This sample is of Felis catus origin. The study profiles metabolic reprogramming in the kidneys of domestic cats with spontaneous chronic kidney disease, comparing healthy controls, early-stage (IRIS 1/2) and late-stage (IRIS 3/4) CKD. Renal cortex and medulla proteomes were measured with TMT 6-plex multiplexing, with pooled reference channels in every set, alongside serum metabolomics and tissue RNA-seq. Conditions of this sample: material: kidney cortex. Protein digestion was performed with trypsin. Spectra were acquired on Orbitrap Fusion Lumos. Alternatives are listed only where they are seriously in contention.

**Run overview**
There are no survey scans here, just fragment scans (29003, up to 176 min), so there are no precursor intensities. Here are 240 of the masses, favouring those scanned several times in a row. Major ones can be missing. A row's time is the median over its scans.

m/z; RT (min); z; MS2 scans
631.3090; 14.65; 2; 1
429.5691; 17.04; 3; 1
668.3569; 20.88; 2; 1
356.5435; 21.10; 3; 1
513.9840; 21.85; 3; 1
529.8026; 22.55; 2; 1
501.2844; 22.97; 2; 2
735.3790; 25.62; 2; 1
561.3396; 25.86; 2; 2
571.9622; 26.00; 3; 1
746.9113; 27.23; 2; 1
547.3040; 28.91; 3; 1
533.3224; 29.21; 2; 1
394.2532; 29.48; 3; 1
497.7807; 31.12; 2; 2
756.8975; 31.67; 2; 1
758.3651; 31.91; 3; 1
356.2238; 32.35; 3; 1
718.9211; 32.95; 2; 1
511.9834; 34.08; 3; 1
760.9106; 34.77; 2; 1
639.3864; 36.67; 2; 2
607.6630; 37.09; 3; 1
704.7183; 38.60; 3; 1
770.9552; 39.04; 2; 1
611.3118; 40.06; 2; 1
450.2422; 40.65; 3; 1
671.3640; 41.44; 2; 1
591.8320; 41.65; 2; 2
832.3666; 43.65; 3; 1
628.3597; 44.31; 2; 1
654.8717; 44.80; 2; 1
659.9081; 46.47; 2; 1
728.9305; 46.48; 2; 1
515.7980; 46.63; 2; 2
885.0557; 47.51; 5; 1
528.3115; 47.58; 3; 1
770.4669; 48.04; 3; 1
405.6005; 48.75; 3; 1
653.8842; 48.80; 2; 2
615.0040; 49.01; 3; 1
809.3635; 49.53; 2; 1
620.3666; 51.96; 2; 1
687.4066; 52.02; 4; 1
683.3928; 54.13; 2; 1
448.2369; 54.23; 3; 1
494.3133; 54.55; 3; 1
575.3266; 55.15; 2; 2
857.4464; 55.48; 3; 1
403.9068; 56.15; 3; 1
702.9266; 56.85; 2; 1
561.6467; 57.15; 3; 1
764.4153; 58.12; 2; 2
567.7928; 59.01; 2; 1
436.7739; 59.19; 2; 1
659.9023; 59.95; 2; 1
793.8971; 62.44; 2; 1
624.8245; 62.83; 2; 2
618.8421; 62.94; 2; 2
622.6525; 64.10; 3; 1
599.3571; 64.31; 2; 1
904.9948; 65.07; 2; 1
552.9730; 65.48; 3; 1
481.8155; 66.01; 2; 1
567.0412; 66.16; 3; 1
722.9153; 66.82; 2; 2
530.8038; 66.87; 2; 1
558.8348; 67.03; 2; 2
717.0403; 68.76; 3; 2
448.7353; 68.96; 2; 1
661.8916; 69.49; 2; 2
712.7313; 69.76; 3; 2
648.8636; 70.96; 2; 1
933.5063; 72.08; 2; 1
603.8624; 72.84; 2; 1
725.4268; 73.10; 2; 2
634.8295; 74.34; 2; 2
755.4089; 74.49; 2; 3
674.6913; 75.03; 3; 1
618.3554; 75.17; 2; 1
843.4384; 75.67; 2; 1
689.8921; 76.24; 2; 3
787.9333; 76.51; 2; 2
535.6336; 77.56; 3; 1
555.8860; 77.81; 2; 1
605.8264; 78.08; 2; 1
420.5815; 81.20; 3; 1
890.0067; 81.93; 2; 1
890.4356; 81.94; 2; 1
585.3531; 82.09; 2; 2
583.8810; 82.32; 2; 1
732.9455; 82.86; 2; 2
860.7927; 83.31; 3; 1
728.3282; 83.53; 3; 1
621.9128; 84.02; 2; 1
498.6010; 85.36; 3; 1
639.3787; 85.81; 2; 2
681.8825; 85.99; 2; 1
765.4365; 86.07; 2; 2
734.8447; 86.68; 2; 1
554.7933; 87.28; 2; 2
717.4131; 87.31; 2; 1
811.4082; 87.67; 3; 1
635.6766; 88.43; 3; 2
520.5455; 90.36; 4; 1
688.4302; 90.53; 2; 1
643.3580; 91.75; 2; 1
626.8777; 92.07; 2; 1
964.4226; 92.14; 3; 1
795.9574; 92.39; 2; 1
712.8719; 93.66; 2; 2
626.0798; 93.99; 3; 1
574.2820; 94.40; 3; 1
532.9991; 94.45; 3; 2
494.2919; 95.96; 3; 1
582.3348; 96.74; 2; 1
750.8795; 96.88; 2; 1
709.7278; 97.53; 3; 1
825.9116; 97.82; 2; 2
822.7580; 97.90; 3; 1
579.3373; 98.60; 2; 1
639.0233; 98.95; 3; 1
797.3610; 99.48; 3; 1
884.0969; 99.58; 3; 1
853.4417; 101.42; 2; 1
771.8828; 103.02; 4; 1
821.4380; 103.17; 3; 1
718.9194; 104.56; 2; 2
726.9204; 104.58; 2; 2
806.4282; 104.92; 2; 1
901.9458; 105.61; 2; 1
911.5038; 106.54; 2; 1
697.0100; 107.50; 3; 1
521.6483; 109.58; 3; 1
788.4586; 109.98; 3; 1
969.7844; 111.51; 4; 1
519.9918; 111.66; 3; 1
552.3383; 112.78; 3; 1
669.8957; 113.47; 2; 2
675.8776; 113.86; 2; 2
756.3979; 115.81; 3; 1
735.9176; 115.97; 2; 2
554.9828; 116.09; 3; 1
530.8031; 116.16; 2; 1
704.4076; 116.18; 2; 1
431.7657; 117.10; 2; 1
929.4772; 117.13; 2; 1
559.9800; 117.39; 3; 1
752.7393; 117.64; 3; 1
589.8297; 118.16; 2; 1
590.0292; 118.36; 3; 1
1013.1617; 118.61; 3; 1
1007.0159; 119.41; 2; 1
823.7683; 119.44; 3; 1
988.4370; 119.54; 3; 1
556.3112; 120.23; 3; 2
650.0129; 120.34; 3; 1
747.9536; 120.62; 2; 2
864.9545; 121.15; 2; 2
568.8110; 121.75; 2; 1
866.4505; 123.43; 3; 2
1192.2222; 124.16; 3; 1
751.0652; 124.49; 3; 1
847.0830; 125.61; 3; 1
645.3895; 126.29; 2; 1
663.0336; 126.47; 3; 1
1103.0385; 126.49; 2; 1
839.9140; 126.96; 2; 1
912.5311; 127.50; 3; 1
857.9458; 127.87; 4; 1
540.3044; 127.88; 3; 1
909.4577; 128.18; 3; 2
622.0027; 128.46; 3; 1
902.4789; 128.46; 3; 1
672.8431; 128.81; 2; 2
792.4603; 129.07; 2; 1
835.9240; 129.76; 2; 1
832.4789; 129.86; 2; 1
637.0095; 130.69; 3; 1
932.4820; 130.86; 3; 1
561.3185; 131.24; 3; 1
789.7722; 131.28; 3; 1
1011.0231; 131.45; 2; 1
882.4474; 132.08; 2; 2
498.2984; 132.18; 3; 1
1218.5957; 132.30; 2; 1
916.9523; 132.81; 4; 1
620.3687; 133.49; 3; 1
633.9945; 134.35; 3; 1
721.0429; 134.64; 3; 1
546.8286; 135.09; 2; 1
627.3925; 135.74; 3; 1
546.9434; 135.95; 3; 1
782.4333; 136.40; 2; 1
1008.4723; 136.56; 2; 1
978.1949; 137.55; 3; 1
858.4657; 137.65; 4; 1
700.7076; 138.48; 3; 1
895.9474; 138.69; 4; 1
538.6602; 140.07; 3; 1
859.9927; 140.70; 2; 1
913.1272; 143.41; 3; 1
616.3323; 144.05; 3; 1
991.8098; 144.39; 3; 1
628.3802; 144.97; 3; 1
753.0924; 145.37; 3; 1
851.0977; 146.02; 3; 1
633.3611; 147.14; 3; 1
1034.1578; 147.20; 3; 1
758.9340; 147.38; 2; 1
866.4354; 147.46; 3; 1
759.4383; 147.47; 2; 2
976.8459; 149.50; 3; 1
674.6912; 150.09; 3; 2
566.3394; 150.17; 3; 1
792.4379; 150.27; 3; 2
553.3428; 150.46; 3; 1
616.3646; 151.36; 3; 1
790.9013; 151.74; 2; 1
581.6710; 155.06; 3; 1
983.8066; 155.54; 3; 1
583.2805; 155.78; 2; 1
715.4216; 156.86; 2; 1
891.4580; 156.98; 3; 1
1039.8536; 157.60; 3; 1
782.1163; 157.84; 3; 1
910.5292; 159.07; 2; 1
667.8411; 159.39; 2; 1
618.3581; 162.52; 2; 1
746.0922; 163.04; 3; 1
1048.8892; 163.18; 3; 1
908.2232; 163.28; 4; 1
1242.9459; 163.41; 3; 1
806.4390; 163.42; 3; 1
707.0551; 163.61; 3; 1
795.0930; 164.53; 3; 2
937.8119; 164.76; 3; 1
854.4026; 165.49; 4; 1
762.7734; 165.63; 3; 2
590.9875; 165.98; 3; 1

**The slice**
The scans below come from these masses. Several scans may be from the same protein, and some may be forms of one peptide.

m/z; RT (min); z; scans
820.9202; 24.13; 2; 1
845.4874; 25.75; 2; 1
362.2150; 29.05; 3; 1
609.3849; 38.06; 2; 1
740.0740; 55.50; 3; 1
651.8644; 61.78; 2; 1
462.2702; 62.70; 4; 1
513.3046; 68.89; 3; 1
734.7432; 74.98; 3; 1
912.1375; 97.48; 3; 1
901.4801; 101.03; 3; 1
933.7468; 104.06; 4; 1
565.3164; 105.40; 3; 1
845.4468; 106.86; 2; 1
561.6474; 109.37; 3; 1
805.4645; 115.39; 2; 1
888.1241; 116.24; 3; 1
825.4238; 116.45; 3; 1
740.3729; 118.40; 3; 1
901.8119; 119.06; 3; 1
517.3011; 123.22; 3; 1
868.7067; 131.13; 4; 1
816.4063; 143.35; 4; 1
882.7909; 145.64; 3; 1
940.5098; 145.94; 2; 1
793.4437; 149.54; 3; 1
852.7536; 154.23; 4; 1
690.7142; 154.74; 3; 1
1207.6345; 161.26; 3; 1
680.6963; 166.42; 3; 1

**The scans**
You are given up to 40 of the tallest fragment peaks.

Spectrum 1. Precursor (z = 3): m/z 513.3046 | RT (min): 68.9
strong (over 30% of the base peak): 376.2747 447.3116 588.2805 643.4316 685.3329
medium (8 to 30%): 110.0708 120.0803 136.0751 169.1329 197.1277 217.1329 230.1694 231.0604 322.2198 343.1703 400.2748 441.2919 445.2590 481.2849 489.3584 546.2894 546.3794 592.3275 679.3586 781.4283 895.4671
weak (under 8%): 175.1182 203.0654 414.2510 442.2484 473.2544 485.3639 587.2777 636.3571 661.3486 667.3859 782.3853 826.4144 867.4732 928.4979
Fragment assignments: 376.2747 = y1, 447.3116 = y2, 546.3794 = y3, 643.4316 = y4, 322.2198 = y4 2+, 473.2544 = b2, 588.2805 = b3, 685.3329 = b4, 782.3853 = b5, 895.4671 = b6, 445.2590 = a2, 867.4732 = a6, 169.1329 = int. PV-CO, 197.1277 = int. PV, 230.1694 = whole tag
Peptide: [TMT6plex]-ENDPPIPVAK[TMT6plex] 0.99

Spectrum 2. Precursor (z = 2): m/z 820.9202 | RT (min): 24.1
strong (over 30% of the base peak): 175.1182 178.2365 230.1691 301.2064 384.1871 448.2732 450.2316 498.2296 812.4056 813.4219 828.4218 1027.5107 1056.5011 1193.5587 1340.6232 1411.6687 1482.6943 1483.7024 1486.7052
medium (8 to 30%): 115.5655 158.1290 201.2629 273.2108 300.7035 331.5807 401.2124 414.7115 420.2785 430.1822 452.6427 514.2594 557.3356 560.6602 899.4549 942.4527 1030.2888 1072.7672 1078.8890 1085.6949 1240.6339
Fragment assignments: 175.1182 = y1, 401.2124 = y3, 813.4219 = y7, 942.4527 = y8, 1056.5011 = y9, 1193.5587 = y10, 1340.6232 = y11, 301.2064 = b1, 448.2732 = b2, 828.4218 = b5, 899.4549 = b6, 450.2316 = b6 2+, 1027.5107 = b7, 514.2594 = b7 2+, 384.1871 = y3-NH3, 498.2296 = y4-NH3, 273.2108 = a1, 420.2785 = a2, 557.3356 = a3, 812.4056 = parent-NH3 2+, 230.1691 = whole tag
Peptide: [TMT6plex]-AFHNEAQVNPER 0.99

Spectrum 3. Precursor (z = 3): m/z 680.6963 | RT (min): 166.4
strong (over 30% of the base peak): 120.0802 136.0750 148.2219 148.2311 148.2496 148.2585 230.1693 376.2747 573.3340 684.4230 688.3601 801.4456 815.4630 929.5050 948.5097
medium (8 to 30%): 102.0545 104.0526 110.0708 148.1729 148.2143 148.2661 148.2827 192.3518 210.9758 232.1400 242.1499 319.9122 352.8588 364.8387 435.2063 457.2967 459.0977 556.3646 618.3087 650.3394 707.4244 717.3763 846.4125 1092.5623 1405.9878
Fragment assignments: 232.1400 = y2, 573.3340 = y5, 688.3601 = y6, 801.4456 = y7, 948.5097 = y8, 457.2967 = b2, 556.3646 = b3, 684.4230 = b5, 815.4630 = b6, 929.5050 = b7, 1092.5623 = b8, 102.0545 = Imm-E, 104.0526 = Imm-M, 120.0802 = Imm-F, 136.0750 = Imm-Y, 230.1693 = whole tag
Peptide: [TMT6plex]-QVVAGMNYFLDVEIGR 0.99

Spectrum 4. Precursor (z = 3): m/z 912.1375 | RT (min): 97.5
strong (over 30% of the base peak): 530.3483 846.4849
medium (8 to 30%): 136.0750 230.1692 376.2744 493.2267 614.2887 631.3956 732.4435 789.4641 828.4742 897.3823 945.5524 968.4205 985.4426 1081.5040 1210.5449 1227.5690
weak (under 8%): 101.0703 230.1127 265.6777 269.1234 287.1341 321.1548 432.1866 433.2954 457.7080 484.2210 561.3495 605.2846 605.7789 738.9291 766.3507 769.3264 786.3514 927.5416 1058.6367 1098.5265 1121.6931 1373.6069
Fragment assignments: 376.2744 = y1, 433.2954 = y2, 530.3483 = y3, 265.6777 = y3 2+, 631.3956 = y4, 732.4435 = y5, 789.4641 = y6, 846.4849 = y7, 945.5524 = y8, 1058.6367 = y9, 287.1341 = b3, 786.3514 = b7, 457.7080 = b8 2+, 985.4426 = b9, 493.2267 = b9 2+, 1098.5265 = b10, 1227.5690 = b11, 614.2887 = b11 2+, 828.4742 = y7-H2O, 927.5416 = y8-H2O, 269.1234 = b3-H2O, 769.3264 = b7-NH3, 897.3823 = b8-NH3, 968.4205 = b9-NH3, 484.2210 = b9-H2O 2+, 1081.5040 = b10-NH3, 1210.5449 = b11-NH3, 605.2846 = b11-H2O 2+, 605.7789 = b11-NH3 2+, 1373.6069 = b12-NH3, 101.0703 = a1, 230.1127 = int. TQ, 136.0750 = Imm-Y, 230.1692 = whole tag
Peptide: QGTFHSQQALEYGTQLVGGTTPGK[TMT6plex] 0.99

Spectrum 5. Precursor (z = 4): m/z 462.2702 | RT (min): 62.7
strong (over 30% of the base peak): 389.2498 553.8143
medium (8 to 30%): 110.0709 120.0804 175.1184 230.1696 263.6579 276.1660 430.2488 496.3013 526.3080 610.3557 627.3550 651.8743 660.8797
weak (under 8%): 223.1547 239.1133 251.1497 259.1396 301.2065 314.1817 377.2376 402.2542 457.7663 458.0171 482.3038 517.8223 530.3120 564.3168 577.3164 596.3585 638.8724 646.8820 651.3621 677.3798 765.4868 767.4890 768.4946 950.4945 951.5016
Fragment assignments: 175.1184 = y1, 276.1660 = y2, 389.2498 = y3, 526.3080 = y4, 263.6579 = y4 2+, 627.3550 = y5, 314.1817 = y5 2+, 301.2065 = b1, 430.2488 = b2, 577.3164 = b3, 496.3013 = b5 2+, 553.8143 = b6 2+, 610.3557 = b7 2+, 660.8797 = b8 2+, 259.1396 = y2-NH3, 651.8743 = b8-H2O 2+, 402.2542 = a2, 457.7663 = parent-H2O 4+, 458.0171 = parent-NH3 4+, 223.1547 = int. HL-CO, 239.1133 = int. TH, 251.1497 = int. HL, 530.3120 = int. GK[TMT6plex]D, 677.3798 = int. FGK[TMT6plex]D, 110.0709 = Imm-H, 120.0804 = Imm-F, 230.1696 = whole tag
Peptide: [TMT6plex]-AEFGK[TMT6plex]DLTHLTR 0.99

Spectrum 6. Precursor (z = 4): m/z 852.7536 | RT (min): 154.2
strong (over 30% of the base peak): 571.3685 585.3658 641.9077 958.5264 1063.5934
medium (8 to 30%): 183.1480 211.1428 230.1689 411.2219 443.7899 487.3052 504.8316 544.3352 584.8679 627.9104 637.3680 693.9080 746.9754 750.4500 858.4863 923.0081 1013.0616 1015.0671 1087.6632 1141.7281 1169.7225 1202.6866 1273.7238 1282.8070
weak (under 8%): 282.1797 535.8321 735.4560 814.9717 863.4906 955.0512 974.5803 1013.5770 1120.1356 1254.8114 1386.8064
Fragment assignments: 974.5803 = y6, 1087.6632 = y7, 544.3352 = y7 2+, 1202.6866 = y8, 1273.7238 = y9, 637.3680 = y9 2+, 1386.8064 = y10, 693.9080 = y10 2+, 750.4500 = y11 2+, 814.9717 = y12 2+, 858.4863 = y13 2+, 923.0081 = y14 2+, 958.5264 = y15 2+, 1015.0671 = y16 2+, 1063.5934 = y17 2+, 1120.1356 = y18 2+, 443.7899 = b4 2+, 487.3052 = b5 2+, 535.8321 = b6 2+, 1169.7225 = b7, 585.3658 = b7 2+, 1282.8070 = b8, 641.9077 = b8 2+, 746.9754 = b10 2+, 955.0512 = b14 2+, 1141.7281 = a7, 1254.8114 = a8, 183.1480 = int. IP-CO, 211.1428 = int. IP, 282.1797 = int. PLA, 411.2219 = int. PLAE, 230.1689 = whole tag
Peptide: [TMT6plex]-GLK[TMT6plex]ESPVIPLAESELLADILEEARK[TMT6plex] 0.99

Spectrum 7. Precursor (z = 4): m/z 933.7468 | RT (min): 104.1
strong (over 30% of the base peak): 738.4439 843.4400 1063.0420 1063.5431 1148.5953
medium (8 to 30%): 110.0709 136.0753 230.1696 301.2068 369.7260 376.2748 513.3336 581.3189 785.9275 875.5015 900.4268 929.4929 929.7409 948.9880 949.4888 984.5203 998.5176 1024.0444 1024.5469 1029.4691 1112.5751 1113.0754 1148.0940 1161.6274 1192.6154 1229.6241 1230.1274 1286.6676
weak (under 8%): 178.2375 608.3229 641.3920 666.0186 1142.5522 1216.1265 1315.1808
Fragment assignments: 376.2748 = y1, 513.3336 = y2, 641.3920 = y3, 738.4439 = y4, 369.7260 = y4 2+, 875.5015 = y5, 1161.6274 = y8, 581.3189 = y8 2+, 1024.0444 = y16 2+, 301.2068 = b1, 608.3229 = b4, 900.4268 = b6, 1029.4691 = b7, 1142.5522 = b8, 785.9275 = b10 2+, 843.4400 = b11 2+, 948.9880 = b13 2+, 998.5176 = b14 2+, 1063.0420 = b15 2+, 1112.5751 = b16 2+, 1148.0940 = b17 2+, 1229.6241 = b18 2+, 929.4929 = parent-NH3 4+, 110.0709 = Imm-H, 136.0753 = Imm-Y, 230.1696 = whole tag, 929.7409 = parent-NH3 4+ 13C, 949.4888 = b13 2+ 13C, 1024.5469 = y16 2+ 13C, 1063.5431 = b15 2+ 13C, 1113.0754 = b16 2+ 13C, 1148.5953 = b17 2+ 13C, 1230.1274 = b18 2+ 13C
Peptide: [TMT6plex]-AYGSYEELAK[TMT6plex]DPNVEVAYIGTQHPQHK[TMT6plex] 0.99

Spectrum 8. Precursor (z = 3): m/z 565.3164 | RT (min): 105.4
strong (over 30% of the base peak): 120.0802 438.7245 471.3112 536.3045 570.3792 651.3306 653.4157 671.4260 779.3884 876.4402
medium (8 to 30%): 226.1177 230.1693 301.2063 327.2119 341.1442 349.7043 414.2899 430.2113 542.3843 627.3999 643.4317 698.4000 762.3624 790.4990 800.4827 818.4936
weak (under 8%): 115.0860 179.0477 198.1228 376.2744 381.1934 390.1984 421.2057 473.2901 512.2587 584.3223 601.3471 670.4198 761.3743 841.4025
Fragment assignments: 179.0477 = y1, 536.3045 = y2, 651.3306 = y3, 779.3884 = y4, 390.1984 = y4 2+, 876.4402 = y5, 438.7245 = y5 2+, 512.2587 = y6 2+, 301.2063 = b1, 414.2899 = b2, 471.3112 = b3, 570.3792 = b4, 671.4260 = b5, 818.4936 = b6, 761.3743 = y4-H2O, 762.3624 = y4-NH3, 381.1934 = y4-H2O 2+, 430.2113 = y5-NH3 2+, 653.4157 = b5-H2O, 800.4827 = b6-H2O, 542.3843 = a4, 643.4317 = a5, 790.4990 = a6, 198.1228 = int. PQ-CO, 226.1177 = int. PQ, 341.1442 = int. PQD, 473.2901 = int. DK[TMT6plex], 601.3471 = int. QDK[TMT6plex], 698.4000 = int. PQDK[TMT6plex], 120.0802 = Imm-F, 230.1693 = whole tag
Peptide: [TMT6plex]-AIGVTFPQDK[TMT6plex]C[Carbamidomethyl] 0.99

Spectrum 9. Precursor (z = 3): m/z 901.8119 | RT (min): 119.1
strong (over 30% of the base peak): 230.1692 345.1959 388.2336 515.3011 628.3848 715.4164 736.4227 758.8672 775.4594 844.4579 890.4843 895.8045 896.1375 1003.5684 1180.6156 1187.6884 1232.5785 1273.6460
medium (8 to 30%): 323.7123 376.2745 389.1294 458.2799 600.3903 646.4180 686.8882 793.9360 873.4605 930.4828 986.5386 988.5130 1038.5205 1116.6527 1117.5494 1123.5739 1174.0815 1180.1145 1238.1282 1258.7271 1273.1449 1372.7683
Fragment assignments: 376.2745 = y1, 646.4180 = y4, 323.7123 = y4 2+, 775.4594 = y5, 388.2336 = y5 2+, 890.4843 = y6, 1003.5684 = y7, 1116.6527 = y8, 1187.6884 = y9, 1258.7271 = y10, 1372.7683 = y11, 686.8882 = y11 2+, 736.4227 = y12 2+, 793.9360 = y13 2+, 930.4828 = y16 2+, 1038.5205 = y18 2+, 1123.5739 = y20 2+, 1180.1145 = y21 2+, 345.1959 = b1, 458.2799 = b2, 515.3011 = b3, 628.3848 = b4, 715.4164 = b5, 844.4579 = b6, 988.5130 = b8, 1117.5494 = b9, 1232.5785 = b10, 873.4605 = y6-NH3, 986.5386 = y7-NH3, 600.3903 = a4, 895.8045 = parent-H2O 3+, 896.1375 = parent-NH3 3+, 389.1294 = int. SGED, 230.1692 = whole tag, 1180.6156 = y21 2+ 13C
Peptide: [TMT6plex]-DLGLSESGEDVNAAILDEGGRK[TMT6plex] 0.99

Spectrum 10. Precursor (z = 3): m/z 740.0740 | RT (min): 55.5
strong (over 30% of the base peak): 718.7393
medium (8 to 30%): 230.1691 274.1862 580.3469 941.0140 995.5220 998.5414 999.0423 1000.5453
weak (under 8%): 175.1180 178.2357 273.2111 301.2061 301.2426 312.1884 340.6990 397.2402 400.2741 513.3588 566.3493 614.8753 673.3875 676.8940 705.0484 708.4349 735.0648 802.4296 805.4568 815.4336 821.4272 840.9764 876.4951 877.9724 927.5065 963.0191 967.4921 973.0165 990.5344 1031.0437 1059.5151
Fragment assignments: 175.1180 = y1, 274.1862 = y2, 815.4336 = y8, 1059.5151 = y10, 301.2061 = b1, 400.2741 = b2, 513.3588 = b3, 673.3875 = b4, 802.4296 = b5, 580.3469 = b6 2+, 973.0165 = b14 2+, 995.5220 = y10-CH4SO, 273.2111 = a1, 718.7393 = parent-CH4SO 3+, 230.1691 = whole tag
Peptide: [TMT6plex]-AVLC[Carbamidomethyl]EK[TMT6plex]PM[Oxidation]GVNAAEVR 0.99

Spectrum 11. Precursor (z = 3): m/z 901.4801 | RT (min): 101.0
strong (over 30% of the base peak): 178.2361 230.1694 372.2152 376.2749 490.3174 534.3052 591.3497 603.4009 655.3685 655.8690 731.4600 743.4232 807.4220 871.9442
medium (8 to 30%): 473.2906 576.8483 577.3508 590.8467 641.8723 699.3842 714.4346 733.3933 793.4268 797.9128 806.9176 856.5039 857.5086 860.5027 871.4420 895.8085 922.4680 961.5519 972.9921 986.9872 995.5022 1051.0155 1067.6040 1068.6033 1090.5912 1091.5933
Fragment assignments: 376.2749 = y1, 490.3174 = y2, 603.4009 = y3, 731.4600 = y4, 860.5027 = y5, 961.5519 = y6, 1090.5912 = y7, 743.4232 = b4, 372.2152 = b4 2+, 856.5039 = b5, 1067.6040 = b7, 534.3052 = b7 2+, 590.8467 = b8 2+, 655.3685 = b9 2+, 806.9176 = b12 2+, 871.4420 = b13 2+, 473.2906 = y2-NH3, 714.4346 = y4-NH3, 733.3933 = b11-H2O 2+, 797.9128 = b12-H2O 2+, 895.8085 = parent-NH3 3+, 230.1694 = whole tag, 655.8690 = b9 2+ 13C, 1068.6033 = b7 13C, 1091.5933 = y7 13C
Peptide: [TMT6plex]-IREDLPNLESSEETEQINK[TMT6plex] 0.99

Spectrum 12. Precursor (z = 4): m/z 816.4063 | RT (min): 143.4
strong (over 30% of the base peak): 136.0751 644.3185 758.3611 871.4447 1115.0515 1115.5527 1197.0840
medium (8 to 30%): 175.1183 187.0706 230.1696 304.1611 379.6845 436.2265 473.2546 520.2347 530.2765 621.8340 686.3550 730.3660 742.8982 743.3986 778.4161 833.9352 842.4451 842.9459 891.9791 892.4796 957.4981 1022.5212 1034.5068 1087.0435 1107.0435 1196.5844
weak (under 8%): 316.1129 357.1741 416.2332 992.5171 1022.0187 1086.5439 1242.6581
Fragment assignments: 175.1183 = y1, 304.1611 = y2, 520.2347 = y4, 992.5171 = y6, 1242.6581 = y8, 621.8340 = y8 2+, 686.3550 = y9 2+, 742.8982 = y10 2+, 778.4161 = y11 2+, 842.4451 = y12 2+, 891.9791 = y13 2+, 957.4981 = y14 2+, 1022.0187 = y15 2+, 1086.5439 = y16 2+, 1115.0515 = y17 2+, 1196.5844 = y18 2+, 416.2332 = b2, 473.2546 = b3, 530.2765 = b4, 644.3185 = b5, 758.3611 = b6, 871.4447 = b7, 1034.5068 = b8, 833.9352 = y12-NH3 2+, 730.3660 = a6, 187.0706 = int. GE, 316.1129 = int. GEE, 136.0751 = Imm-Y, 230.1696 = whole tag, 743.3986 = y10 2+ 13C, 842.9459 = y12 2+ 13C, 892.4796 = y13 2+ 13C, 1087.0435 = y16 2+ 13C, 1115.5527 = y17 2+ 13C
Peptide: [TMT6plex]-EGGGNNLYGEEMVQALEHLK[TMT6plex]DSEER 0.99

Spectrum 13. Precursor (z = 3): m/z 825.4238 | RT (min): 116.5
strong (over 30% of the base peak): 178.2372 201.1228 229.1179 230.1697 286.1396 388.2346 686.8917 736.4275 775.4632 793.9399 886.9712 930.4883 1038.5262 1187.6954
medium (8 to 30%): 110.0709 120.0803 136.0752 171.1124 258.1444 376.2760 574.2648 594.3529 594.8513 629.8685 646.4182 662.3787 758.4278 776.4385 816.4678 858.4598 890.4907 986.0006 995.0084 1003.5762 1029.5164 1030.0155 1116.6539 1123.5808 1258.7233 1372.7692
Relative to scan 9, the neutral mass is about 229.16 Da lighter. The peaks in common include scan 9's y10, y11, y11 2+, y12 2+, y13 2+, y16 2+, y18 2+ and y20 2+. Moved by the same mass: that scan's b2 to 229.1179, b3 to 286.1396.
Fragment assignments: 376.2760 = y1, 646.4182 = y4, 775.4632 = y5, 388.2346 = y5 2+, 890.4907 = y6, 1003.5762 = y7, 1116.6539 = y8, 1187.6954 = y9, 594.3529 = y9 2+, 1258.7233 = y10, 629.8685 = y10 2+, 1372.7692 = y11, 686.8917 = y11 2+, 736.4275 = y12 2+, 793.9399 = y13 2+, 858.4598 = y14 2+, 886.9712 = y15 2+, 930.4883 = y16 2+, 995.0084 = y17 2+, 1038.5262 = y18 2+, 1123.5808 = y20 2+, 229.1179 = b2, 286.1396 = b3, 986.0006 = y17-H2O 2+, 1029.5164 = y18-H2O 2+, 1030.0155 = y18-NH3 2+, 201.1228 = a2, 258.1444 = a3, 171.1124 = int. LG, 230.1697 = whole tag, 594.8513 = y9 2+ 13C
Peptide: DLGLSESGEDVNAAILDEGGRK[TMT6plex] 0.99

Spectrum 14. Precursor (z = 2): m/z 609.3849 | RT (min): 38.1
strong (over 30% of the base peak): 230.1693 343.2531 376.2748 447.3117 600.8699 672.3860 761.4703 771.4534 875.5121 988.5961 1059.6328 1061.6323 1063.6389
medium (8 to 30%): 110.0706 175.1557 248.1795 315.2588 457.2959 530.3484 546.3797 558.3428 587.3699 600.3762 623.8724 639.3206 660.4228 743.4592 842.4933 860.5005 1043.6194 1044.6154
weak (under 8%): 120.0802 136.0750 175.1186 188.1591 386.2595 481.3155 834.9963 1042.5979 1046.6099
Fragment assignments: 376.2748 = y1, 447.3117 = y2, 546.3797 = y3, 660.4228 = y4, 761.4703 = y5, 875.5121 = y6, 343.2531 = b1, 457.2959 = b2, 558.3428 = b3, 672.3860 = b4, 771.4534 = b5, 842.4933 = b6, 743.4592 = y5-H2O, 315.2588 = a1, 530.3484 = a3, 600.3762 = parent-H2O 2+, 600.8699 = parent-NH3 2+, 230.1693 = whole tag
Peptide: [TMT6plex]-LNTNVAK[TMT6plex] 0.99

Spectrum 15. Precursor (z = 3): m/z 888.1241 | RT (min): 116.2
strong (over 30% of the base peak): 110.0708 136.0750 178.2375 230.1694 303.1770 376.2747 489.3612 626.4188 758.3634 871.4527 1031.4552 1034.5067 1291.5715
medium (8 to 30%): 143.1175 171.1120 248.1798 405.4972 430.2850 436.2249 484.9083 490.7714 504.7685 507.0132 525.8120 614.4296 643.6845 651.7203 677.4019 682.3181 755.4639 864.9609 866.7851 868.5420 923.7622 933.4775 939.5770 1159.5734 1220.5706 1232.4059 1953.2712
Relative to scan 12, this peptide measures about 600.25 Da lighter. Recurring here: scan 12's b6, b7 and b8.
Fragment assignments: 376.2747 = y1, 489.3612 = y2, 626.4188 = y3, 755.4639 = y4, 868.5420 = y5, 939.5770 = y6, 758.3634 = b6, 871.4527 = b7, 1034.5067 = b8, 1220.5706 = b10, 525.8120 = y7-NH3 2+, 866.7851 = parent-CH4SO 3+, 110.0708 = Imm-H, 136.0750 = Imm-Y, 230.1694 = whole tag
Peptide: [TMT6plex]-EGGGNNLYGEEM[Oxidation]VQALEHLK[TMT6plex] 0.99

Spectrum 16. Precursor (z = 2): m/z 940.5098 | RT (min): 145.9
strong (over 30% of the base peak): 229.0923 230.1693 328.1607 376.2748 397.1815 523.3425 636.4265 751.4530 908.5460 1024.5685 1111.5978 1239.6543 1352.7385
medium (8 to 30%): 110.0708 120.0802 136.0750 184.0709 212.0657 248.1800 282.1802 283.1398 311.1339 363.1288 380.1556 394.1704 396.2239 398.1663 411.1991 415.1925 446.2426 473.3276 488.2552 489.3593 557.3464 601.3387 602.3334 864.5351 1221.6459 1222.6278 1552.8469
Fragment assignments: 376.2748 = y1, 523.3425 = y2, 636.4265 = y3, 751.4530 = y4, 864.5351 = y5, 1024.5685 = y6, 1111.5978 = y7, 1239.6543 = y8, 1352.7385 = y9, 1552.8469 = y11, 229.0923 = b2, 328.1607 = b3, 415.1925 = b4, 1221.6459 = y8-H2O, 1222.6278 = y8-NH3, 212.0657 = b2-NH3, 311.1339 = b3-NH3, 397.1815 = b4-H2O, 398.1663 = b4-NH3, 120.0802 = Imm-F, 230.1693 = whole tag
Peptide: NNVSLLQSC[Carbamidomethyl]IDLFK[TMT6plex] 0.99

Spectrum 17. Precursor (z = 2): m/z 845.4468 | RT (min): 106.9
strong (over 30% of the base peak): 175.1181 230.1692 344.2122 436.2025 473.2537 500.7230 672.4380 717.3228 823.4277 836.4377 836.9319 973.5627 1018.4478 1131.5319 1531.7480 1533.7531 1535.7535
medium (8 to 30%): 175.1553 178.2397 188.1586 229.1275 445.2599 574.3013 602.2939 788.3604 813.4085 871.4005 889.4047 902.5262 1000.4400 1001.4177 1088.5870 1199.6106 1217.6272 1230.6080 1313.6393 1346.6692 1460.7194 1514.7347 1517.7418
Fragment assignments: 175.1181 = y1, 672.4380 = y6, 902.5262 = y8, 973.5627 = y9, 1088.5870 = y10, 1217.6272 = y11, 1346.6692 = y12, 344.2122 = b1, 473.2537 = b2, 602.2939 = b3, 717.3228 = b4, 788.3604 = b5, 889.4047 = b6, 1018.4478 = b7, 1131.5319 = b8, 1230.6080 = b9, 229.1275 = y2-NH3, 1199.6106 = y11-H2O, 871.4005 = b6-H2O, 1000.4400 = b7-H2O, 1001.4177 = b7-NH3, 1313.6393 = b10-H2O, 445.2599 = a2, 574.3013 = a3, 836.4377 = parent-H2O 2+, 836.9319 = parent-NH3 2+, 230.1692 = whole tag
Peptide: [TMT6plex]-NEEDATELVTLAR 0.99

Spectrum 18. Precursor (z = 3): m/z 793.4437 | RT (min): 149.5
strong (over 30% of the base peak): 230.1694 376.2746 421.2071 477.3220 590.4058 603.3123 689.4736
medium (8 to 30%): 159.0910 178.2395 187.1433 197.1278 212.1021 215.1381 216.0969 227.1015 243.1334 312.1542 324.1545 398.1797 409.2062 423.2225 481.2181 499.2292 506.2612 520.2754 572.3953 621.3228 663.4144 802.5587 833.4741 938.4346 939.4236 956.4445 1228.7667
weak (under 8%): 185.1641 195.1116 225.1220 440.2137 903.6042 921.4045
Fragment assignments: 376.2746 = y1, 477.3220 = y2, 590.4058 = y3, 689.4736 = y4, 802.5587 = y5, 903.6042 = y6, 1228.7667 = y9, 663.4144 = y10 2+, 243.1334 = b2, 956.4445 = b8, 572.3953 = y3-H2O, 225.1220 = b2-H2O, 312.1542 = b3-H2O, 440.2137 = b4-H2O, 938.4346 = b8-H2O, 939.4236 = b8-NH3, 215.1381 = a2, 195.1116 = int. PP, 212.1021 = int. PN, 216.0969 = int. SQ, 227.1015 = int. PE, 324.1545 = int. PPE, 398.1797 = int. PNW, 421.2071 = int. PPPE, 423.2225 = int. PPEV, 499.2292 = int. PNWT, 520.2754 = int. PPPEV, 621.3228 = int. PPPEVT, 159.0910 = Imm-W, 230.1694 = whole tag
Peptide: EISQPNWTPPPEVTLVLTK[TMT6plex] 0.99

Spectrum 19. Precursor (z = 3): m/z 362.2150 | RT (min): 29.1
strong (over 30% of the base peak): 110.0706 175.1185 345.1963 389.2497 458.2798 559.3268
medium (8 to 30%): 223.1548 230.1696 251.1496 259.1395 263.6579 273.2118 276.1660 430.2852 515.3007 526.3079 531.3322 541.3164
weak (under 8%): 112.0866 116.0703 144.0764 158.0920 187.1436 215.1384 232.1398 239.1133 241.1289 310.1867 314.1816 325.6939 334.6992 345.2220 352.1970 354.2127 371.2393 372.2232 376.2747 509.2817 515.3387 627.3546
Relative to scan 5, this peptide measures about 761.43 Da lighter. The peaks in common include scan 5's y1, y2, y3, y4, y4 2+, y5 and y5 2+.
Fragment assignments: 175.1185 = y1, 276.1660 = y2, 389.2497 = y3, 526.3079 = y4, 263.6579 = y4 2+, 627.3546 = y5, 314.1816 = y5 2+, 345.1963 = b1, 458.2798 = b2, 559.3268 = b3, 158.0920 = y1-NH3, 259.1395 = y2-NH3, 371.2393 = y3-H2O, 372.2232 = y3-NH3, 509.2817 = y4-NH3, 541.3164 = b3-H2O, 430.2852 = a2, 531.3322 = a3, 187.1436 = int. LT-CO, 215.1384 = int. LT, 223.1548 = int. HL-CO, 239.1133 = int. TH, 251.1496 = int. HL, 352.1970 = int. LTH, 110.0706 = Imm-H, 112.0866 = Imm-R-NH3, 230.1696 = whole tag
Peptide: [TMT6plex]-DLTHLTR 0.99

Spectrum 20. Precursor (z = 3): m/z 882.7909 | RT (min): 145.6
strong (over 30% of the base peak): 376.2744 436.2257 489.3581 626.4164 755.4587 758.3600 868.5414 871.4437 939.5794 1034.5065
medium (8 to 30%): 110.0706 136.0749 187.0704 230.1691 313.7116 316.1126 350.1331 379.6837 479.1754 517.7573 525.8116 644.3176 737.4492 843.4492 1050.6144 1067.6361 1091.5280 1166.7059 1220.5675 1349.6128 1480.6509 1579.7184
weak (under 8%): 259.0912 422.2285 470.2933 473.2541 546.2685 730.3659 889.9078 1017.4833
Relative to scan 15, this peptide measures about 16.00 Da lighter. Shared peaks include that scan's b8, b10, y1, y2, y3, y4, y5 and y6.
Fragment assignments: 376.2744 = y1, 489.3581 = y2, 626.4164 = y3, 313.7116 = y3 2+, 755.4587 = y4, 868.5414 = y5, 939.5794 = y6, 470.2933 = y6 2+, 1067.6361 = y7, 1166.7059 = y8, 473.2541 = b3, 644.3176 = b5, 758.3600 = b6, 871.4437 = b7, 1034.5065 = b8, 1091.5280 = b9, 1220.5675 = b10, 1349.6128 = b11, 1480.6509 = b12, 1579.7184 = b13, 737.4492 = y4-H2O, 1050.6144 = y7-NH3, 525.8116 = y7-NH3 2+, 1017.4833 = b8-NH3, 730.3659 = a6, 843.4492 = a7, 187.0704 = int. GE, 259.0912 = int. EE, 316.1126 = int. GEE, 350.1331 = int. YGE, 479.1754 = int. YGEE, 110.0706 = Imm-H, 136.0749 = Imm-Y, 230.1691 = whole tag
Peptide: [TMT6plex]-EGGGNNLYGEEMVQALEHLK[TMT6plex] 0.98

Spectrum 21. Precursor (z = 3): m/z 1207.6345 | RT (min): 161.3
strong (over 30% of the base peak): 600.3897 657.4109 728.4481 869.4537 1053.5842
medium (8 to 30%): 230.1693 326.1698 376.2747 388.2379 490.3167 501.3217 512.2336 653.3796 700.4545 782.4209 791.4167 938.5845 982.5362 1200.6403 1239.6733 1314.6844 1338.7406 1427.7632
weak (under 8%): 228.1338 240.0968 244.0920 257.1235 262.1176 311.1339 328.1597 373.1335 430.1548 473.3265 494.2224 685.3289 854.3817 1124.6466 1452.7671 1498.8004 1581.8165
Fragment assignments: 376.2747 = y1, 490.3167 = y2, 653.3796 = y3, 782.4209 = y4, 869.4537 = y5, 982.5362 = y6, 1200.6403 = y8, 1314.6844 = y9, 1427.7632 = y10, 1498.8004 = y11, 388.2379 = b2, 501.3217 = b3, 600.3897 = b4, 657.4109 = b5, 728.4481 = b6, 938.5845 = b8, 1124.6466 = b10, 1239.6733 = b11, 1338.7406 = b12, 1581.8165 = b14, 473.3265 = a3, 700.4545 = a6, 228.1338 = int. VQ, 244.0920 = int. NE, 257.1235 = int. QQ, 262.1176 = int. NF, 326.1698 = int. PLD, 328.1597 = int. QQA, 373.1335 = int. NEE, 430.1548 = int. NEEG, 512.2336 = int. PLDAD, 230.1693 = whole tag
Peptide: [TMT6plex]-SALVGAPLDADVNEEGVQQALNFALSEYNK[TMT6plex] 0.99

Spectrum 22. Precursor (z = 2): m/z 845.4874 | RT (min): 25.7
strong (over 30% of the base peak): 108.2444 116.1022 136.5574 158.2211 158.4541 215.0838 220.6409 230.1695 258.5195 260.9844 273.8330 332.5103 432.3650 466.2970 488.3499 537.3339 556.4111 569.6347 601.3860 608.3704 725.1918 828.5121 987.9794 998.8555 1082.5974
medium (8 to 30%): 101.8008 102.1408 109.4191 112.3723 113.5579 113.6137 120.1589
Fragment assignments: 601.3860 = y4, 1082.5974 = y9, 466.2970 = b2, 537.3339 = b3, 608.3704 = b4, 230.1695 = whole tag
Peptide: [TMT6plex]-VHAAPPSEAPAGK[TMT6plex] 0.90

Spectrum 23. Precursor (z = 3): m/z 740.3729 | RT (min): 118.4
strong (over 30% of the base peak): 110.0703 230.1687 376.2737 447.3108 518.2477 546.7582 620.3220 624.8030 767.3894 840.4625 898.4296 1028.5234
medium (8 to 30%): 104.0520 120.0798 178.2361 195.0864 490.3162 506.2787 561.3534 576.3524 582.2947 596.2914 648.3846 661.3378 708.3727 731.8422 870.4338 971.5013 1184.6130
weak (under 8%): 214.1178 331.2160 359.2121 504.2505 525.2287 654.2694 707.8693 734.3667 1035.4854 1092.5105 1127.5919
Fragment assignments: 376.2737 = y1, 447.3108 = y2, 576.3524 = y3, 840.4625 = y5, 971.5013 = y6, 1028.5234 = y7, 1127.5919 = y8, 1184.6130 = y9, 661.3378 = y10 2+, 359.2121 = b1, 506.2787 = b2, 620.3220 = b3, 767.3894 = b4, 898.4296 = b5, 1035.4854 = b6, 518.2477 = b6 2+, 1092.5105 = b7, 546.7582 = b7 2+, 596.2914 = b8 2+, 624.8030 = b9 2+, 731.8422 = b11-H2O 2+, 331.2160 = a1, 870.4338 = a5, 734.3667 = parent-H2O 3+, 195.0864 = int. HG, 214.1178 = int. GVG, 104.0520 = Imm-M, 110.0703 = Imm-H, 120.0798 = Imm-F, 230.1687 = whole tag
Peptide: [TMT6plex]-EFNFMHGVGMTYEAK[TMT6plex] 0.99

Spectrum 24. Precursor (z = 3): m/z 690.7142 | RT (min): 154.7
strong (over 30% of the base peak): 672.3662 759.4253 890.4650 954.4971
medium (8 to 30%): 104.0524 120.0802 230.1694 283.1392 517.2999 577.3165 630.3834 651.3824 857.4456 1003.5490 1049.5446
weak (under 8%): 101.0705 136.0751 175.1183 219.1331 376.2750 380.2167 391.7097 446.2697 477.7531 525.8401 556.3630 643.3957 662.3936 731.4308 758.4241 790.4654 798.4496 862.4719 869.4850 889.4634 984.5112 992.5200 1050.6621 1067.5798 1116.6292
Fragment assignments: 175.1183 = y1, 446.2697 = y4, 672.3662 = y6, 857.4456 = y8, 954.4971 = y9, 477.7531 = y9 2+, 1067.5798 = y10, 517.2999 = b3, 630.3834 = b4, 759.4253 = b5, 890.4650 = b6, 1003.5490 = b7, 1116.6292 = b8, 391.7097 = y7-H2O 2+, 731.4308 = a5, 862.4719 = a6, 283.1392 = int. PGQ, 101.0705 = Imm-Q, 104.0524 = Imm-M, 230.1694 = whole tag
Peptide: [TMT6plex]-MGVLEMLLPGQPETVAR 0.99

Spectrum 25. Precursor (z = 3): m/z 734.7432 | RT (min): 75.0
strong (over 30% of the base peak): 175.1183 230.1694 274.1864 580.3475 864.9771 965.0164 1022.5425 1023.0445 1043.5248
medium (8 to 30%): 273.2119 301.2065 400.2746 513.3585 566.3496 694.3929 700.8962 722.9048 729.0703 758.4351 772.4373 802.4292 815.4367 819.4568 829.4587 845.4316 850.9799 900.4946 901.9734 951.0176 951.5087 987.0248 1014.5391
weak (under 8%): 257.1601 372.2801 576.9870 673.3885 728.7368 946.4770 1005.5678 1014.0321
Against scan 10, this peptide measures about 15.99 Da lighter. The peaks in common include scan 10's b2, b3, b4, b5, b6 2+, y1, y2 and y8. Shifted by that mass, divided by the ion's charge: scan 10's b14 2+ to 965.0164, y10 to 1043.5248.
Fragment assignments: 175.1183 = y1, 274.1864 = y2, 815.4367 = y8, 946.4770 = y9, 1043.5248 = y10, 700.8962 = y11 2+, 845.4316 = y13 2+, 901.9734 = y14 2+, 951.5087 = y15 2+, 301.2065 = b1, 400.2746 = b2, 513.3585 = b3, 673.3885 = b4, 802.4292 = b5, 580.3475 = b6 2+, 694.3929 = b8 2+, 722.9048 = b9 2+, 772.4373 = b10 2+, 829.4587 = b11 2+, 864.9771 = b12 2+, 900.4946 = b13 2+, 965.0164 = b14 2+, 257.1601 = y2-NH3, 273.2119 = a1, 372.2801 = a2, 728.7368 = parent-H2O 3+, 729.0703 = parent-NH3 3+, 230.1694 = whole tag
Peptide: [TMT6plex]-AVLC[Carbamidomethyl]EK[TMT6plex]PMGVNAAEVR 0.99

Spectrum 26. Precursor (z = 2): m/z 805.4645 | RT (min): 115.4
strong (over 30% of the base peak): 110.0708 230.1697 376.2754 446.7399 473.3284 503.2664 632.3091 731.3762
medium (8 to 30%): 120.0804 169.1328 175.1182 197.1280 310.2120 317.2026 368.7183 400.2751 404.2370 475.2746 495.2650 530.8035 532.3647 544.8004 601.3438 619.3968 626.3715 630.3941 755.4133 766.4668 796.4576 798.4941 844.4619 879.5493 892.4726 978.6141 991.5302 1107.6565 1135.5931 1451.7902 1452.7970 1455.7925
Fragment assignments: 376.2754 = y1, 532.3647 = y3, 619.3968 = y4, 766.4668 = y5, 879.5493 = y6, 978.6141 = y7, 1107.6565 = y8, 317.2026 = b1, 503.2664 = b3, 632.3091 = b4, 731.3762 = b5, 844.4619 = b6, 991.5302 = b7, 1135.5931 = b9, 475.2746 = a3, 796.4576 = parent-H2O 2+, 120.0804 = Imm-F, 230.1697 = whole tag
Peptide: [TMT6plex]-SADEVLFSGVK[TMT6plex] 0.99

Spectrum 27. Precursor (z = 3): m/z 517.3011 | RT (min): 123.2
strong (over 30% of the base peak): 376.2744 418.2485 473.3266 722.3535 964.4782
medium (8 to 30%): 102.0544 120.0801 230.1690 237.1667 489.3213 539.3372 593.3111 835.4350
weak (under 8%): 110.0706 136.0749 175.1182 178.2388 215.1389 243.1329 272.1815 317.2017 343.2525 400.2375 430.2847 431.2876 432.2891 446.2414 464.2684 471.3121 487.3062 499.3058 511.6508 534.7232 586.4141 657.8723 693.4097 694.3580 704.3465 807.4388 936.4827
Fragment assignments: 376.2744 = y1, 473.3266 = y2, 237.1667 = y2 2+, 586.4141 = y3, 317.2017 = b1, 464.2684 = b2, 593.3111 = b3, 722.3535 = b4, 835.4350 = b5, 964.4782 = b6, 704.3465 = b4-H2O, 694.3580 = a4, 807.4388 = a5, 936.4827 = a6, 215.1389 = int. EL-CO, 243.1329 = int. EL, 102.0544 = Imm-E, 120.0801 = Imm-F, 230.1690 = whole tag
Peptide: [TMT6plex]-SFEELELPK[TMT6plex] 0.99

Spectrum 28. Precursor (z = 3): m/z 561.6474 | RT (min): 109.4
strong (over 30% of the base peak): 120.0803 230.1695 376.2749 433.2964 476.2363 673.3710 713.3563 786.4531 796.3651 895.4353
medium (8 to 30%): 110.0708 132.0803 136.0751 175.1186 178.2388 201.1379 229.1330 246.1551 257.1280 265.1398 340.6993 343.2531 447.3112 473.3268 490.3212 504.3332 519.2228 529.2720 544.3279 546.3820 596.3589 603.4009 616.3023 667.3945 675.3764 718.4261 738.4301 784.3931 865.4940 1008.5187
Fragment assignments: 175.1186 = y1, 246.1551 = y2, 529.2720 = y5, 265.1398 = y5 2+, 616.3023 = y6, 713.3563 = y7, 784.3931 = y8, 673.3710 = b4, 786.4531 = b5, 230.1695 = whole tag
Peptide: [TMT6plex]-NTLDLIAPSPADAR 0.99

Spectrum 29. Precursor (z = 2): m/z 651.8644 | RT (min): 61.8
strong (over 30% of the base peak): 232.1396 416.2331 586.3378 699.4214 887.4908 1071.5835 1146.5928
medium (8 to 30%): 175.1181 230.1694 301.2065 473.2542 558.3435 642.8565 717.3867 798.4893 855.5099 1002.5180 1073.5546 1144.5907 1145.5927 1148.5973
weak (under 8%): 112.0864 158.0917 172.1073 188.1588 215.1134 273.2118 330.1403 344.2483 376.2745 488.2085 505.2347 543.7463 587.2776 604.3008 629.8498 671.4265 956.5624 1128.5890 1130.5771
Fragment assignments: 175.1181 = y1, 232.1396 = y2, 505.2347 = y5, 604.3008 = y6, 717.3867 = y7, 887.4908 = y9, 1002.5180 = y10, 301.2065 = b1, 416.2331 = b2, 473.2542 = b3, 586.3378 = b4, 699.4214 = b5, 798.4893 = b6, 855.5099 = b7, 956.5624 = b8, 1071.5835 = b9, 158.0917 = y1-NH3, 215.1134 = y2-NH3, 330.1403 = y3-NH3, 488.2085 = y5-NH3, 587.2776 = y6-NH3, 273.2118 = a1, 558.3435 = a4, 671.4265 = a5, 642.8565 = parent-H2O 2+, 112.0864 = Imm-R-NH3, 230.1694 = whole tag
Peptide: [TMT6plex]-ADGILVGTDGR 0.99

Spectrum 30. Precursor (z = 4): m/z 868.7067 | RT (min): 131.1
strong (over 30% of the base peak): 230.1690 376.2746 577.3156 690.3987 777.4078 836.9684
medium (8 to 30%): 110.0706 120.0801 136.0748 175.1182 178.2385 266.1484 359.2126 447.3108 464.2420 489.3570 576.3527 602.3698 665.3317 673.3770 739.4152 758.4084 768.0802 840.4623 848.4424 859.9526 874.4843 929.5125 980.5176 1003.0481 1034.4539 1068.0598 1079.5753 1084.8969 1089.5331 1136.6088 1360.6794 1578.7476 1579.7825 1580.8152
Compared with scan 23, this peptide measures about 1252.70 Da heavier. The peaks in common include scan 23's b1, y1, y2, y3 and y5.
Fragment assignments: 376.2746 = y1, 447.3108 = y2, 576.3527 = y3, 739.4152 = y4, 840.4623 = y5, 359.2126 = b1, 577.3156 = b3, 690.3987 = b4, 1068.0598 = b15 2+, 980.5176 = y7-CH4SO, 1136.6088 = y9-CH4SO, 266.1484 = int. PPA, 110.0706 = Imm-H, 120.0801 = Imm-F, 136.0748 = Imm-Y, 230.1690 = whole tag
Peptide: [TMT6plex]-EFALPPAPGK[TMT6plex]EFNFMHGVGM[Oxidation]TYEAK[TMT6plex] 0.70; or [TMT6plex]-EFALPPAPGK[TMT6plex]EFNFM[Oxidation]HGVGMTYEAK[TMT6plex] 0.20
The peaks do not settle the modification site.

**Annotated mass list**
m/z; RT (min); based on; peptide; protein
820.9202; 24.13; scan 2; [TMT6plex]-AFHNEAQVNPER; TCP1
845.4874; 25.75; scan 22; [TMT6plex]-VHAAPPSEAPAGK[TMT6plex]; PHPT1
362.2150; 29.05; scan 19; [TMT6plex]-DLTHLTR; BAX
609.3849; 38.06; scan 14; [TMT6plex]-LNTNVAK[TMT6plex]; a variant or close relative of ALPL
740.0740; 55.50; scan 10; [TMT6plex]-AVLC[Carbamidomethyl]EK[TMT6plex]PM[Oxidation]GVNAAEVR; BAX
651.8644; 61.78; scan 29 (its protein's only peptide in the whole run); [TMT6plex]-ADGILVGTDGR; PDZK1IP1 (rests on one peptide)
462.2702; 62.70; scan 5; [TMT6plex]-AEFGK[TMT6plex]DLTHLTR; BAX
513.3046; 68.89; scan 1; [TMT6plex]-ENDPPIPVAK[TMT6plex]; PDIA4
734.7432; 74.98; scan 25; [TMT6plex]-AVLC[Carbamidomethyl]EK[TMT6plex]PMGVNAAEVR; BAX
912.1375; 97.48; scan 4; QGTFHSQQALEYGTQLVGGTTPGK[TMT6plex]; SUCLG1
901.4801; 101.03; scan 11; [TMT6plex]-IREDLPNLESSEETEQINK[TMT6plex]; VPS35
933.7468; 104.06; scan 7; [TMT6plex]-AYGSYEELAK[TMT6plex]DPNVEVAYIGTQHPQHK[TMT6plex]; BAX
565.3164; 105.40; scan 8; [TMT6plex]-AIGVTFPQDK[TMT6plex]C[Carbamidomethyl]; BAX
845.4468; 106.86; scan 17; [TMT6plex]-NEEDATELVTLAR; UBA1
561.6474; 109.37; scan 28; [TMT6plex]-NTLDLIAPSPADAR; PLCD1
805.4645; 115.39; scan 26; [TMT6plex]-SADEVLFSGVK[TMT6plex]; SNX5
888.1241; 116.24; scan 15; [TMT6plex]-EGGGNNLYGEEM[Oxidation]VQALEHLK[TMT6plex]; GSS
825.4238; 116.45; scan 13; DLGLSESGEDVNAAILDEGGRK[TMT6plex]; PDIA4
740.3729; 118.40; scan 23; [TMT6plex]-EFNFMHGVGMTYEAK[TMT6plex]; BAX
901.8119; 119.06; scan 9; [TMT6plex]-DLGLSESGEDVNAAILDEGGRK[TMT6plex]; PDIA4
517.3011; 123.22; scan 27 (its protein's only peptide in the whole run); [TMT6plex]-SFEELELPK[TMT6plex]; PHKB (rests on one peptide)
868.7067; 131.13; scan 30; [TMT6plex]-EFALPPAPGK[TMT6plex]EFNFMHGVGM[Oxidation]TYEAK[TMT6plex] (site uncertain); BAX
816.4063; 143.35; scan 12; [TMT6plex]-EGGGNNLYGEEMVQALEHLK[TMT6plex]DSEER; GSS
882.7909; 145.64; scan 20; [TMT6plex]-EGGGNNLYGEEMVQALEHLK[TMT6plex]; GSS
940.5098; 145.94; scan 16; NNVSLLQSC[Carbamidomethyl]IDLFK[TMT6plex]; SNX5
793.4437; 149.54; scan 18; EISQPNWTPPPEVTLVLTK[TMT6plex]; PDIA4
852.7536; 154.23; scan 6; [TMT6plex]-GLK[TMT6plex]ESPVIPLAESELLADILEEARK[TMT6plex]; BAX
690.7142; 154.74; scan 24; [TMT6plex]-MGVLEMLLPGQPETVAR; GSS
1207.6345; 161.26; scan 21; [TMT6plex]-SALVGAPLDADVNEEGVQQALNFALSEYNK[TMT6plex]; CST3
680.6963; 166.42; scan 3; [TMT6plex]-QVVAGMNYFLDVEIGR; CST3

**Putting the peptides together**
- Scans 1, 9, 13 and 18: 3 peptides of Protein disulfide-isomerase (PDIA4, A0ABI8A4T8). These scans cover residues 260-269, 316-334 and 614-635 of its 795 residues.
- Scans 3 and 21: 2 peptides of Cystatin C (CST3, D5MTH1). These scans cover residues 34-63 and 82-97 of its 147 residues.
- Scans 5, 6, 7, 8, 10, 19, 23, 25 and 30: 8 peptides of Trans-1,2-dihydrobenzene-1,2-diol dehydrogenase (BAX, A0ABI7Y8B6). These scans cover residues 54-80, 92-107, 152-163, 267-291 and 300-335 of its 335 residues.
- Scans 12, 15, 20 and 24: 3 peptides of Glutathione synthetase (GSS, A0ABI8A7W8). These scans cover residues 314-330 and 368-392 of its 506 residues.
- Scans 16 and 26: 2 peptides of Sorting nexin 5 (SNX5, A0ABI7VXB1). These scans cover residues 319-329 and 515-528 of its 530 residues.